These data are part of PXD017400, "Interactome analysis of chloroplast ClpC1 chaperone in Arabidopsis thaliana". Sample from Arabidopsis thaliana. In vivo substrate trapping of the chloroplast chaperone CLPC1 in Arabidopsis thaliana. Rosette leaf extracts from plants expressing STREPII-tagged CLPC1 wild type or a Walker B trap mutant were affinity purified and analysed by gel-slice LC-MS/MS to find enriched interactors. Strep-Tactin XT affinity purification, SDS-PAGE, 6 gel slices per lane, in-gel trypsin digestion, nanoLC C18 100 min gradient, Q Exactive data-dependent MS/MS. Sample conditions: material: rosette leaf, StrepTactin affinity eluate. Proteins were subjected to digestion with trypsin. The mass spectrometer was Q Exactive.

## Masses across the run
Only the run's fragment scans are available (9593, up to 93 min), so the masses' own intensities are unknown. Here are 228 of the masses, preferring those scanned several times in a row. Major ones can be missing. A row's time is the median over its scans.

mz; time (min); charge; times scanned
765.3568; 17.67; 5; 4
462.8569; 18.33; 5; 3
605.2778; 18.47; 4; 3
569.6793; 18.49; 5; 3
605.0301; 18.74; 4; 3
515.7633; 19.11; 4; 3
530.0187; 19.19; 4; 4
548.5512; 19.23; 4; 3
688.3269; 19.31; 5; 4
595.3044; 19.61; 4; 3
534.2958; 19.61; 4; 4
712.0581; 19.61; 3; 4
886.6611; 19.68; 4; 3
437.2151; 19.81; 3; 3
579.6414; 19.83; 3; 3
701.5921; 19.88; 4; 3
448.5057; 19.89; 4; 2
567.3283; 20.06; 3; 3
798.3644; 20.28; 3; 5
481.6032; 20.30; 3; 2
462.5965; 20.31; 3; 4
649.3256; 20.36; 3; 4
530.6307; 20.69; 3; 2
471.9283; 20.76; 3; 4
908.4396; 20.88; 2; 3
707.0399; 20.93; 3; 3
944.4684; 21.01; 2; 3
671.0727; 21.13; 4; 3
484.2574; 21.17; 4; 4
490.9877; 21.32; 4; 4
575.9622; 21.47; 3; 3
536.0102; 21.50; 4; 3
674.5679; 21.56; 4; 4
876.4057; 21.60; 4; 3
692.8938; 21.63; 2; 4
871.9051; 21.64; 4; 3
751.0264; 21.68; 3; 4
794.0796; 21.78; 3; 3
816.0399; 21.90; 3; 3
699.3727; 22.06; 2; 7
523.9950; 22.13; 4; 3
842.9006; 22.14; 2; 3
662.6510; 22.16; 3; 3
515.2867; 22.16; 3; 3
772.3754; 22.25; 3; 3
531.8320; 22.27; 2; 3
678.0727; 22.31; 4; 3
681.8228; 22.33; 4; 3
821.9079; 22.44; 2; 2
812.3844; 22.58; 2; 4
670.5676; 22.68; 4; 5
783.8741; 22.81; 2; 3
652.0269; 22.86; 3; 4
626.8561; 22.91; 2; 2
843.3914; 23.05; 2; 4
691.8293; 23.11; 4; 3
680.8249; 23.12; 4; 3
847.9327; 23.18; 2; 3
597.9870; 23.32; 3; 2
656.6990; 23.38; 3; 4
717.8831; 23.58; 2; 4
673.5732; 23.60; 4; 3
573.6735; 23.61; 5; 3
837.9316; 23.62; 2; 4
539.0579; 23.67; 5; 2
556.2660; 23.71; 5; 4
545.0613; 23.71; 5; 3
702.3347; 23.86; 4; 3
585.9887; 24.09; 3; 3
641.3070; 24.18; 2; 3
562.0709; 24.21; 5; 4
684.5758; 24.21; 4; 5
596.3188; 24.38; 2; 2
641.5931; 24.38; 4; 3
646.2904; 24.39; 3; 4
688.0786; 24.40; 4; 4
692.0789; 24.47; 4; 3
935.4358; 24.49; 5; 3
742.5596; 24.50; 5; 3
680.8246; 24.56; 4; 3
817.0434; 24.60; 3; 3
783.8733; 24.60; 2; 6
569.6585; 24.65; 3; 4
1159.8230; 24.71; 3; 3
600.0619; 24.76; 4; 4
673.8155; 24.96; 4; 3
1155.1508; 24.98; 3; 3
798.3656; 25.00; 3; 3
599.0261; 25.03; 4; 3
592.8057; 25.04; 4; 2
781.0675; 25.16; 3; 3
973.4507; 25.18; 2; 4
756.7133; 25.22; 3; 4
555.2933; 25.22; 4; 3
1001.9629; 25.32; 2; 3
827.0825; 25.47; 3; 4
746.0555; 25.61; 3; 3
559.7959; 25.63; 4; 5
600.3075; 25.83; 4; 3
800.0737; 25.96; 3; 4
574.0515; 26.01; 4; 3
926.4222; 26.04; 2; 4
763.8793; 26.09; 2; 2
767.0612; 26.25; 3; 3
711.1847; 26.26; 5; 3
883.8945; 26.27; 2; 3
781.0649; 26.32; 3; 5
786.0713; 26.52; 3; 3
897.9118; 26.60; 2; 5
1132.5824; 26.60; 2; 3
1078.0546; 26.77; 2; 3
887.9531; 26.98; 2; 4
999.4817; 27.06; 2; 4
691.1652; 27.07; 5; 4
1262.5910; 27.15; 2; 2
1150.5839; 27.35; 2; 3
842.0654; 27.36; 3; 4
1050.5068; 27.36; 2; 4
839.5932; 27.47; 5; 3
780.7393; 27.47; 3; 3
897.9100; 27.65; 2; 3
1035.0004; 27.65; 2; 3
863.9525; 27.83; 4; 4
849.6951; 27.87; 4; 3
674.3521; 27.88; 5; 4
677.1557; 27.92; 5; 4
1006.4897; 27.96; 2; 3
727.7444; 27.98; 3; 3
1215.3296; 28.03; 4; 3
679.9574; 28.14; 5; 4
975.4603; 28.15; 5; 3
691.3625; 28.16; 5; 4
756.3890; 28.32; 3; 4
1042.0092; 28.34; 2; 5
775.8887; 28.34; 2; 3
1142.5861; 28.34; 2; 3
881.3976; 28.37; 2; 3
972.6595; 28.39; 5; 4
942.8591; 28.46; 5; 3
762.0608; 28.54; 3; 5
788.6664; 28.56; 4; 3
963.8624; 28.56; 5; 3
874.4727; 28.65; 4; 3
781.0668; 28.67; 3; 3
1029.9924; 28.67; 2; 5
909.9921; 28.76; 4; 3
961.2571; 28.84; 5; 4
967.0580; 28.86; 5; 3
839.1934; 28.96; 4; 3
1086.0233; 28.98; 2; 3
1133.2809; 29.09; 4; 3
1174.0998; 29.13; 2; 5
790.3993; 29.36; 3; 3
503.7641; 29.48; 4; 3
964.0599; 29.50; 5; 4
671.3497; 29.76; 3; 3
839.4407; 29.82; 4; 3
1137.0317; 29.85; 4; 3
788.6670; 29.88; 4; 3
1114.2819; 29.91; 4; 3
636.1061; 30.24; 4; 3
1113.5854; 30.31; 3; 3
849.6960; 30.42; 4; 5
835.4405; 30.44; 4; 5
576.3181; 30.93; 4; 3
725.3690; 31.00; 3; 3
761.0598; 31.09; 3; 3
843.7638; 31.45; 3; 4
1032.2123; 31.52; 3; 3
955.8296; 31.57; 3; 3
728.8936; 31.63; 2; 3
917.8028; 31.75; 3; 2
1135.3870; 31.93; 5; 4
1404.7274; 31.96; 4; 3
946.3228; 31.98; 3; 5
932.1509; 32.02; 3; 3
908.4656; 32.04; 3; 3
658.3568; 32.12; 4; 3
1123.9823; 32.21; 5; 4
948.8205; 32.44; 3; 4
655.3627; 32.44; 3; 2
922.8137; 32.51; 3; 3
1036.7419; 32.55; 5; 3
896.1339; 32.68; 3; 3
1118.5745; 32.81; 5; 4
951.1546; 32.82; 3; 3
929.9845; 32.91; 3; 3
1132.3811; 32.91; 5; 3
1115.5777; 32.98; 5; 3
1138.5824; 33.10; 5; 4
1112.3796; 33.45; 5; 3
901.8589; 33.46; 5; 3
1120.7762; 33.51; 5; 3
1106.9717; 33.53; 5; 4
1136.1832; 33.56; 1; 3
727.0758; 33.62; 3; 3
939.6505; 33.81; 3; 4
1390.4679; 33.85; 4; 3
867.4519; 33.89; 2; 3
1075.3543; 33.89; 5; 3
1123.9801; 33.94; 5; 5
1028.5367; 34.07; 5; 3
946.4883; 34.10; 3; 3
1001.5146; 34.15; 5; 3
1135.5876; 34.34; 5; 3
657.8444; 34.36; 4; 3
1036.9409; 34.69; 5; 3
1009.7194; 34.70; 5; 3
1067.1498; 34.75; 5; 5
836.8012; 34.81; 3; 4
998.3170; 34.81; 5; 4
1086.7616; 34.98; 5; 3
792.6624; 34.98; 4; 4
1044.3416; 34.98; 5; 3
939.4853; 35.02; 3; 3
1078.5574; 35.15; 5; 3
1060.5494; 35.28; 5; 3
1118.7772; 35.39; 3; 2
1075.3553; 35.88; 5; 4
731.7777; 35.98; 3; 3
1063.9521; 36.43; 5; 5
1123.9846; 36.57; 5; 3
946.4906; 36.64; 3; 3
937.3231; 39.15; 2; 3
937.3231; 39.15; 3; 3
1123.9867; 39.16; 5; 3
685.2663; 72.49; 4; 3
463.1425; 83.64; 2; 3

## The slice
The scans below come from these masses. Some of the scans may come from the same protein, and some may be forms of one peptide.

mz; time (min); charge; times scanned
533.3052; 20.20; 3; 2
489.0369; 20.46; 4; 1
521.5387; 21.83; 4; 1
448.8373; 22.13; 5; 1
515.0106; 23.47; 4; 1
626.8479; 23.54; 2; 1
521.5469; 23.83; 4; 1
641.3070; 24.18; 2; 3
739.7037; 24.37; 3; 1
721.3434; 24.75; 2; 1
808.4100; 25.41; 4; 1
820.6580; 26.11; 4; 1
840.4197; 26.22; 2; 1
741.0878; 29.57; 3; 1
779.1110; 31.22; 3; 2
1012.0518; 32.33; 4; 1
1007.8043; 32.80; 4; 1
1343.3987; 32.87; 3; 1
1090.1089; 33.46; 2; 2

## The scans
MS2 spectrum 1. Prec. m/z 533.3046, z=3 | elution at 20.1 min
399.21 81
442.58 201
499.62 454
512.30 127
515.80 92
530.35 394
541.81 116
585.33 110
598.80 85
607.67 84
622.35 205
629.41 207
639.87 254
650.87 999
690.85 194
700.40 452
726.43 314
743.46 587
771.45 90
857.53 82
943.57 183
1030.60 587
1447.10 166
Matches: {"TPVGGGVSSLNVNLRK": 0.99}
Interpreted peaks: y15³⁺ (499.62), y9²⁺ (515.80), y4 (530.35), y11-NH3²⁺ (585.33), y12²⁺ (622.35), y5 (629.41), y13²⁺ (650.87), y14²⁺ (700.40), y6-NH3 (726.43), y6 (743.46), y8 (943.57), y9 (1030.60)

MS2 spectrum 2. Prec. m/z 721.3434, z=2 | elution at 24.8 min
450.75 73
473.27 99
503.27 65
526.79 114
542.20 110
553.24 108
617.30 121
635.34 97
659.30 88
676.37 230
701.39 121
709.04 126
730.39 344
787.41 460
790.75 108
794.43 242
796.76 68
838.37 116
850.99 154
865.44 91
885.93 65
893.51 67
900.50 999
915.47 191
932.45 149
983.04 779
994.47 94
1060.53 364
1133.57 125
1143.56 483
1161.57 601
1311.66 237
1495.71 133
Matches: {"KIC(+57.02)SQIGLC(+57.02)TFD": 0.99}
Interpreted peaks: b8²⁺ (450.75), y4 (542.20), b5 (617.30), b6 (730.39), b7 (787.41), b8 (900.50), b9 (1060.53), b10-H2O (1143.56), b10 (1161.57)

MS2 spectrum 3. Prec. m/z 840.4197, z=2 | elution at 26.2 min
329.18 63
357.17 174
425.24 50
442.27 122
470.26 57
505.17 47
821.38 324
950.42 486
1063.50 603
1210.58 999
Matches: {"LADGLFLESC(+57.02)QEVAK": 0.90}
Interpreted peaks: b4 (357.17), b5 (470.26), y7 (821.38), y8 (950.42), y9 (1063.50), y10 (1210.58)

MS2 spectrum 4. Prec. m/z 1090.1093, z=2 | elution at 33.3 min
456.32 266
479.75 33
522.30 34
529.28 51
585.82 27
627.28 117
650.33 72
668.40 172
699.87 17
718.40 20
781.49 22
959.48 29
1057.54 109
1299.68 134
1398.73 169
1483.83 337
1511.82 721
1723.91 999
Matches: {"RGGSPGDLFAVIEVIPDPVLK": 0.90}
Interpreted peaks: y4 (456.32), b10²⁺ (479.75), b11²⁺ (529.28), b12²⁺ (585.82), b7 (627.28), b13²⁺ (650.33), y6 (668.40), b14²⁺ (699.87), y7 (781.49), b11 (1057.54), b13 (1299.68), b14 (1398.73), a15 (1483.83), b15 (1511.82), b17 (1723.91)

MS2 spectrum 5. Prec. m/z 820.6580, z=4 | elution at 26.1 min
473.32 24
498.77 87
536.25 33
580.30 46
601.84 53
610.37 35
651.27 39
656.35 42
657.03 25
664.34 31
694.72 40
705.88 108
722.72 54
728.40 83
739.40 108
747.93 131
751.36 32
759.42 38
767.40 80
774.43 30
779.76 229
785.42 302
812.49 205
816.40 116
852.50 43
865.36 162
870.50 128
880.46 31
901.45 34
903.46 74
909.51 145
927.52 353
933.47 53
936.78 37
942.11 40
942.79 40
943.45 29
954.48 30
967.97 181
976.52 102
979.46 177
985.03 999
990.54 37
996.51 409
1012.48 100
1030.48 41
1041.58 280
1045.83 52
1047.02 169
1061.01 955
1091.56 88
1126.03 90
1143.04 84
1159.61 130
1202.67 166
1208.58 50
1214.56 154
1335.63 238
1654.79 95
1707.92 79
Matches: {"TRYDDVDLITIRENTEGEYSGLEHQVVK": 0.90}
Interpreted peaks: y9²⁺ (498.77), b4 (536.25), y10²⁺ (580.30), y5 (610.37), b5 (651.27), y12-H2O²⁺ (664.34), y6 (739.40), precursor-NH3⁴⁺ (816.40), y7 (852.50), b7 (865.36), b15²⁺ (903.46), y8 (909.51), b16²⁺ (967.97), y17-NH3²⁺ (979.46), b17²⁺ (996.51), b18²⁺ (1061.01), y10 (1159.61), b21²⁺ (1214.56), b23²⁺ (1335.63)

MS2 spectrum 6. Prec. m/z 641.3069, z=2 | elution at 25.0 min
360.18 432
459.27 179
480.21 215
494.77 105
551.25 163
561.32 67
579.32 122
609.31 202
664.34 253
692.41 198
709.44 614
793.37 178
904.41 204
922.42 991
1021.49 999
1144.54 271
Matches: {"M(+15.99)LVEELADMSK": 0.99}
Interpreted peaks: y4 (480.21), y5 (551.25), precursor-CH4SO²⁺ (609.31), y6 (664.34), y7 (793.37), y8-H2O (904.41), y8 (922.42), y9 (1021.49)

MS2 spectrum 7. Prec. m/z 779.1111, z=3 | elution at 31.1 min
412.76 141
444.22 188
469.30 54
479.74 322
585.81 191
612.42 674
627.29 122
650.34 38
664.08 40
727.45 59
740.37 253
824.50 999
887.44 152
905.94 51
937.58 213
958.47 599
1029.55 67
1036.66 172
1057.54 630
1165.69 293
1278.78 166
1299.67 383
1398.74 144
Relative to scan 4, the neutral mass is about 156.11 Da heavier. Recurring here: scan 4's b7, b10²⁺, b11, b12²⁺, b13, b13²⁺ and b14. Shifted by that mass: that scan's y4 to 612.42 (y5 here), y6 to 824.50 (y7 here), y7 to 937.58 (y8 here).
Matches: {"RGGSPGDLFAVIEVIPDPVLKR": 0.99}
Interpreted peaks: y7²⁺ (412.76), b9²⁺ (444.22), y8²⁺ (469.30), b10²⁺ (479.74), b12²⁺ (585.81), y5 (612.42), b7 (627.29), b13²⁺ (650.34), y6 (727.45), b8 (740.37), y7 (824.50), b9 (887.44), y8 (937.58), b10 (958.47), a11 (1029.55), y9 (1036.66), b11 (1057.54), y10 (1165.69), y11 (1278.78), b13 (1299.67), b14 (1398.74)

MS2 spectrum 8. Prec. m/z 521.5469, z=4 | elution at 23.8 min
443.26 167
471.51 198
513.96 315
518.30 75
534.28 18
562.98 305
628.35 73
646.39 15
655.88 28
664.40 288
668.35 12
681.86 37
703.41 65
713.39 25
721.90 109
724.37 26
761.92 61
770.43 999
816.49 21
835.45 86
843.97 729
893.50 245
Matches: {"ISPVFPDNRLQIGKELTR": 0.99}
Interpreted peaks: y11³⁺ (443.26), y13³⁺ (513.96), y4 (518.30), y14³⁺ (562.98), y16³⁺ (628.35), y5 (646.39), y11-NH3²⁺ (655.88), y11²⁺ (664.40), y6 (703.41), y12-NH3²⁺ (713.39), y12²⁺ (721.90), int(PDNRLQ) (724.37), y13-NH3²⁺ (761.92), y13²⁺ (770.43), y7 (816.49), y14-NH3²⁺ (835.45), y14²⁺ (843.97), y15²⁺ (893.50)

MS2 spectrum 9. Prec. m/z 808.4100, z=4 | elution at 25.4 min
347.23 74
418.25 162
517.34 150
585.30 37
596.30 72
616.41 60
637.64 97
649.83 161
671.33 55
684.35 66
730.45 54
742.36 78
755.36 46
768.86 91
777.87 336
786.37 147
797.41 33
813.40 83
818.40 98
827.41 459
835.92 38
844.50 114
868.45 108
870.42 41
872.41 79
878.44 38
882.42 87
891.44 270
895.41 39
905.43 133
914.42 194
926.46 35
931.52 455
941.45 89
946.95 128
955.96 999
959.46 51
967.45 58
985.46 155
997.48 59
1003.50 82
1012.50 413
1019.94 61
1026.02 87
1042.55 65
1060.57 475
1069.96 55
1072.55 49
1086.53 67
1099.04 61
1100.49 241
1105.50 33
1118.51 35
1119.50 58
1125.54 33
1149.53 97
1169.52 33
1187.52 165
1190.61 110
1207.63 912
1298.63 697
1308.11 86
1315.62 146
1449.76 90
Matches: {"GNIKEEDGAADSKPAAVQEIFESNNVVALSK": 0.99}
Interpreted peaks: y3 (347.23), y5 (517.34), int(PAAVQE) (596.30), y6 (616.41), b19³⁺ (637.64), b6 (671.33), y7 (730.45), b15²⁺ (742.36), b16-H2O²⁺ (768.86), b16²⁺ (777.87), b7 (786.37), b17-H2O²⁺ (818.40), b17²⁺ (827.41), y8 (844.50), b25³⁺ (872.41), b18-H2O²⁺ (882.42), b18²⁺ (891.44), b26³⁺ (905.43), b9 (914.42), y9 (931.52), b19-H2O²⁺ (946.95), b19²⁺ (955.96), b10-H2O (967.45), b10 (985.46), b20-H2O²⁺ (1003.50), b20²⁺ (1012.50), y10-H2O (1042.55), y10 (1060.57), b11 (1100.49), b12-H2O (1169.52), b12 (1187.52), y11-NH3 (1190.61), y11 (1207.63), b25²⁺ (1308.11), b13 (1315.62), y13 (1449.76)

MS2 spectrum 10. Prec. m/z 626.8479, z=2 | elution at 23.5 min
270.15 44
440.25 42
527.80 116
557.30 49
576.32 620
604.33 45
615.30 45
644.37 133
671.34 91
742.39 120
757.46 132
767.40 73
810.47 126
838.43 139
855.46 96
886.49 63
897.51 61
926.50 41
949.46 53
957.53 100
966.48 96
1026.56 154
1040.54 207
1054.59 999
Matches: {"TPPAEIGELVAR": 0.99}
Interpreted peaks: y10²⁺ (527.80), y11²⁺ (576.32), y6 (644.37), y7 (757.46), y8 (886.49), y9 (957.53), y10 (1054.59)
Another precursor seems to contribute: VINALANPIDGR/2 at m/z 626.85, with y5 (557.30), y7 (742.39), y9 (926.50), y10 (1040.54)

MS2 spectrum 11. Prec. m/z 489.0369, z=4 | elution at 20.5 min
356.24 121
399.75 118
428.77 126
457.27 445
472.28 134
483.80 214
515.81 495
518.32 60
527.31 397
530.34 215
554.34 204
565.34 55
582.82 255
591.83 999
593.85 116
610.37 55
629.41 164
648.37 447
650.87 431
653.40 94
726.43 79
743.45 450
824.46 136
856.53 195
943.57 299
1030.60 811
Compared with scan 1, this peptide measures about 355.23 Da heavier. Shared peaks include that scan's y4, y5, y6, y8, y9, y9²⁺ and y13²⁺.
Matches: {"GGLKTPVGGGVSSLNVNLRK": 0.99}
Interpreted peaks: y7²⁺ (428.77), y8²⁺ (472.28), y9²⁺ (515.81), y4 (530.34), b6 (554.34), y10²⁺ (565.34), y11²⁺ (593.85), y5 (629.41), y13²⁺ (650.87), b7 (653.40), y6-NH3 (726.43), y6 (743.45), b10 (824.46), y7 (856.53), y8 (943.57), y9 (1030.60)

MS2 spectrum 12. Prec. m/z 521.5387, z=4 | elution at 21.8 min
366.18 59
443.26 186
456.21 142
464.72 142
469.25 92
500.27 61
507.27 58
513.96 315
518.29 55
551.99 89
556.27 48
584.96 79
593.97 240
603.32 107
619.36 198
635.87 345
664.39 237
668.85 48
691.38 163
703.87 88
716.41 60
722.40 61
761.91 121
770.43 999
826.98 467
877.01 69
Matches: {"M(+15.99)SPVLPDNRLQIGKELTR": 0.90}
Interpreted peaks: y11³⁺ (443.26), y13³⁺ (513.96), y4 (518.29), b16³⁺ (603.32), y11²⁺ (664.39), y13-NH3²⁺ (761.91), y13²⁺ (770.43), y14²⁺ (826.98)

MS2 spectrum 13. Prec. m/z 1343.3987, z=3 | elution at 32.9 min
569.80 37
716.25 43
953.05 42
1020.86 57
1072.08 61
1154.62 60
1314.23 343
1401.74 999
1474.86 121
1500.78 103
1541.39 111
Matches: {"ISYVDAILGTTLKVPTVDGEVDLKVPAGTQPSTTLVMAK": 0.60}
Interpreted peaks: b25²⁺ (1314.23), y14 (1401.74), b14 (1474.86), y15 (1500.78)

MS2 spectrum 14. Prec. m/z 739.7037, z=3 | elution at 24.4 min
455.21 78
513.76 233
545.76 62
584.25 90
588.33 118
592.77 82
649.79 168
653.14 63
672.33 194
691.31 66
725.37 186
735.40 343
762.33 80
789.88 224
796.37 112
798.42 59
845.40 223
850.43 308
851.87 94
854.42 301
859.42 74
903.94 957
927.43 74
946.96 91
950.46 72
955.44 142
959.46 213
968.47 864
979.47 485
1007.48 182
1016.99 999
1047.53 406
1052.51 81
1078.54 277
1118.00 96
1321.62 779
Matches: {"IAPEVEEKGGEVEDFEQLAK": 0.99}
Interpreted peaks: int(PEVE) (455.21), y5 (588.33), y13²⁺ (725.37), y6 (735.40), y14²⁺ (789.88), y15-H2O²⁺ (845.40), y7 (850.43), y15²⁺ (854.42), y16²⁺ (903.94), y17-H2O²⁺ (959.46), y17²⁺ (968.47), y8 (979.47), y18²⁺ (1016.99), y19²⁺ (1052.51), y9 (1078.54), y12 (1321.62)

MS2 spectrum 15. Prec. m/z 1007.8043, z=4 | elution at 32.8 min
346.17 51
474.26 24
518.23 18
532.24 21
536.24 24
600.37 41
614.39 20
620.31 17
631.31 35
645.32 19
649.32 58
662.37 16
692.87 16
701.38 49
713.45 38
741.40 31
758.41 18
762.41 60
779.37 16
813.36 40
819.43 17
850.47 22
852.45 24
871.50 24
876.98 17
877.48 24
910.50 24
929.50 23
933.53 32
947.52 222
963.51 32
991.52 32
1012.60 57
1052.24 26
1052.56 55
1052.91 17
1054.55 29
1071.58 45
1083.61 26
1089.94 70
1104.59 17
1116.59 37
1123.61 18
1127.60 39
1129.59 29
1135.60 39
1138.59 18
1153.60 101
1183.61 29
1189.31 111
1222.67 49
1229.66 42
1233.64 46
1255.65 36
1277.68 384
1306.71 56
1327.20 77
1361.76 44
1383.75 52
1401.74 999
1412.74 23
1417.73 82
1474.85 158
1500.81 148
Matches: {"ISYVDAILGTTLKVPTVDGEVDLKVPAGTQPSTTLVMAK": 0.90}
Interpreted peaks: y9²⁺ (474.26), b6-H2O (631.31), b6 (649.32), y14-NH3²⁺ (692.87), y14²⁺ (701.38), b7 (762.41), y8 (850.47), y17²⁺ (871.50), y9-H2O (929.50), y9 (947.52), y21²⁺ (1071.58), b11-H2O (1116.59), b22-NH3²⁺ (1135.60), y35³⁺ (1189.31), b12-H2O (1229.66), y12 (1233.64), y25²⁺ (1277.68), y26²⁺ (1327.20), y14-H2O (1383.75), y14 (1401.74), b14 (1474.85), y15 (1500.81)

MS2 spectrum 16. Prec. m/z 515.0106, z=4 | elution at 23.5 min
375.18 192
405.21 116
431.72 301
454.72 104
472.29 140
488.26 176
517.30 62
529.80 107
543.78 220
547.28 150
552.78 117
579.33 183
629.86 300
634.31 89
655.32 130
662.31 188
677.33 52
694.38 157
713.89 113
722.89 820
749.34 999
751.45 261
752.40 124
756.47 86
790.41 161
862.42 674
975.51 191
Matches: {"FKEISNAYEILSDDEKR": 0.99}
Interpreted peaks: y6²⁺ (375.18), b3 (405.21), y7²⁺ (431.72), y8²⁺ (488.26), y9-H2O²⁺ (543.78), y4 (547.28), y9²⁺ (552.78), y10²⁺ (634.31), y5 (662.31), y6 (749.34), b7 (790.41), y7 (862.42), y8 (975.51)

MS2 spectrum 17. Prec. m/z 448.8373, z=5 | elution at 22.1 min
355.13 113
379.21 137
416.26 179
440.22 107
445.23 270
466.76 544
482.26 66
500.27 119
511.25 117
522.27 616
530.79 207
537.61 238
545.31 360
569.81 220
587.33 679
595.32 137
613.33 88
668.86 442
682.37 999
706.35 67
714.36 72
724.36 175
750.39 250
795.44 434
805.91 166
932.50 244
Matches: {"QGEGLKQYYLQHIHELQR": 0.99}
Interpreted peaks: int(LQH) (379.21), y3 (416.26), y7²⁺ (466.76), y8-NH3²⁺ (522.27), y8²⁺ (530.79), y4 (545.31), y9²⁺ (587.33), b6-H2O (595.32), b6 (613.33), y10²⁺ (668.86), y5 (682.37), b12-H2O²⁺ (714.36), b7-NH3 (724.36), y11²⁺ (750.39), y6 (795.44), y12-NH3²⁺ (805.91), y7 (932.50)

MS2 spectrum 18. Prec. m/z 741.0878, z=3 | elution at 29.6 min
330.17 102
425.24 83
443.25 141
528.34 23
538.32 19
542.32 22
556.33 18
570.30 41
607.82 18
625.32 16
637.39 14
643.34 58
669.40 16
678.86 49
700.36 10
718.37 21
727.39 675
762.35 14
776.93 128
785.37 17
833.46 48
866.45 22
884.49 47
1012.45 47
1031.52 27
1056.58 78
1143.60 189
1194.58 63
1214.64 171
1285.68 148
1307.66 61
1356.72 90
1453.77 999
Matches: {"LLDTILVPAAASGDSKVFYLK": 0.90}
Interpreted peaks: b4-H2O (425.24), b4 (443.25), a5 (528.34), b5-H2O (538.32), b5 (556.33), y11²⁺ (607.82), y12²⁺ (643.34), y5 (669.40), y13²⁺ (678.86), y14-H2O²⁺ (718.37), y14²⁺ (727.39), b16²⁺ (776.93), y16²⁺ (833.46), y9 (1056.58), y10 (1143.60), y11 (1214.64), y12 (1285.68), y13 (1356.72), y14 (1453.77)

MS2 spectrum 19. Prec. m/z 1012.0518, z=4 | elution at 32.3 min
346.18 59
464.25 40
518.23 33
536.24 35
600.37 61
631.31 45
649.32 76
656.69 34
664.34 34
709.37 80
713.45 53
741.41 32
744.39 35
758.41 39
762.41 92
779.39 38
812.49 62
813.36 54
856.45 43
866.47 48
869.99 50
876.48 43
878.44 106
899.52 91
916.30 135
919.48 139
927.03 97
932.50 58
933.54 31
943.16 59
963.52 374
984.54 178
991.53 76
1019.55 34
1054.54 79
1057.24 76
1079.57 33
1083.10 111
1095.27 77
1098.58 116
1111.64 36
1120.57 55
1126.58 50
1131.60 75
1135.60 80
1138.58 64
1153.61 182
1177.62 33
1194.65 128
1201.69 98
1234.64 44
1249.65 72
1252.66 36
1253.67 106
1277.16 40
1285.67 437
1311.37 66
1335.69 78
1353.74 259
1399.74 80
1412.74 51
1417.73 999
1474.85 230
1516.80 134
Matches: {"ISYVDAILGTTLKVPTVDGEVDLKVPAGTQPSTTLVM(+15.99)AK via the M+1 peak": 0.90}
Interpreted peaks: b3-H2O (346.18), y4 (464.25), b6-H2O (631.31), b6 (649.32), y14²⁺ (709.37), b7-H2O (744.39), y22³⁺ (758.41), b7 (762.41), y8 (866.47), b25³⁺ (876.48), y9-CH4SO (899.52), b9 (932.50), y9 (963.52), y31³⁺ (1057.24), y21²⁺ (1079.57), b22-NH3²⁺ (1135.60), y23-H2O²⁺ (1177.62), y35³⁺ (1194.65), y12 (1249.65), y25-CH4SO²⁺ (1253.67), y25-NH3²⁺ (1277.16), y25²⁺ (1285.67), b26-H2O²⁺ (1353.74), y14-H2O (1399.74), y14 (1417.73), b14 (1474.85), y15 (1516.80)

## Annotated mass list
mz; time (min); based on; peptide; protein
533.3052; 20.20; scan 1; TPVGGGVSSLNVNLRK; IDH2
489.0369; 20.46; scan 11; GGLKTPVGGGVSSLNVNLRK; IDH2
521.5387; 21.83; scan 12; M(+15.99)SPVLPDNRLQIGKELTR; FTSZ2-1
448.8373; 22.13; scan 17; QGEGLKQYYLQHIHELQR; RPT6A
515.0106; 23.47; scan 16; FKEISNAYEILSDDEKR; Uncharacterized protein (A0A5S9Y0X2)
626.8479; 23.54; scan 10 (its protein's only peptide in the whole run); TPPAEIGELVAR; Uncharacterized protein (A0A654EH73) (rests on one peptide)
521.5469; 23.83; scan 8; ISPVFPDNRLQIGKELTR; FTSZ2-2
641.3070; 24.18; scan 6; M(+15.99)LVEELADMSK; Uncharacterized protein (A0A5S9Y0X2)
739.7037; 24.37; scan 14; IAPEVEEKGGEVEDFEQLAK; APR2
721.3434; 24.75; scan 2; KIC(+57.02)SQIGLC(+57.02)TFD; APA1
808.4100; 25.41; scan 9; GNIKEEDGAADSKPAAVQEIFESNNVVALSK; APR2
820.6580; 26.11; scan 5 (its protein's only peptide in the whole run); TRYDDVDLITIRENTEGEYSGLEHQVVK; IDH6 (rests on one peptide)
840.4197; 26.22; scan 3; LADGLFLESC(+57.02)QEVAK; IDH2
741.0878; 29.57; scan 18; LLDTILVPAAASGDSKVFYLK; GRF1
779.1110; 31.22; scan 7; RGGSPGDLFAVIEVIPDPVLKR; Uncharacterized protein (A0A5S9Y0X2)
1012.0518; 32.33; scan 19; ISYVDAILGTTLKVPTVDGEVDLKVPAGTQPSTTLVM(+15.99)AK via the M+1 peak; Uncharacterized protein (A0A5S9Y0X2)
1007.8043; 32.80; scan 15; ISYVDAILGTTLKVPTVDGEVDLKVPAGTQPSTTLVMAK; Uncharacterized protein (A0A5S9Y0X2)
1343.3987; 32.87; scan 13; ISYVDAILGTTLKVPTVDGEVDLKVPAGTQPSTTLVMAK (uncertain); Uncharacterized protein (A0A5S9Y0X2), if the peptide is right
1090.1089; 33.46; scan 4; RGGSPGDLFAVIEVIPDPVLK; Uncharacterized protein (A0A5S9Y0X2)

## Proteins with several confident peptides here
- Scans 1, 3 and 11: 3 peptides of Isocitrate dehydrogenase [NAD] regulatory subunit 2, mitochondrial (IDH2, P93032). These scans cover residues 98-117 and 207-221 of its 367 residues.
- Scans 4, 6, 7, 15, 16 and 19: 5 peptides of Uncharacterized protein (C24_LOCUS20762, A0A5S9Y0X2). These scans cover residues 145-161, 345-366, 377-415 and 448-458 of its 466 residues. Scan 13 may belong here too.
- Scans 9 and 14: 2 peptides of 5'-adenylylsulfate reductase 2, chloroplastic (APR2, P92981). These scans cover residues 71-90 and 319-349 of its 454 residues.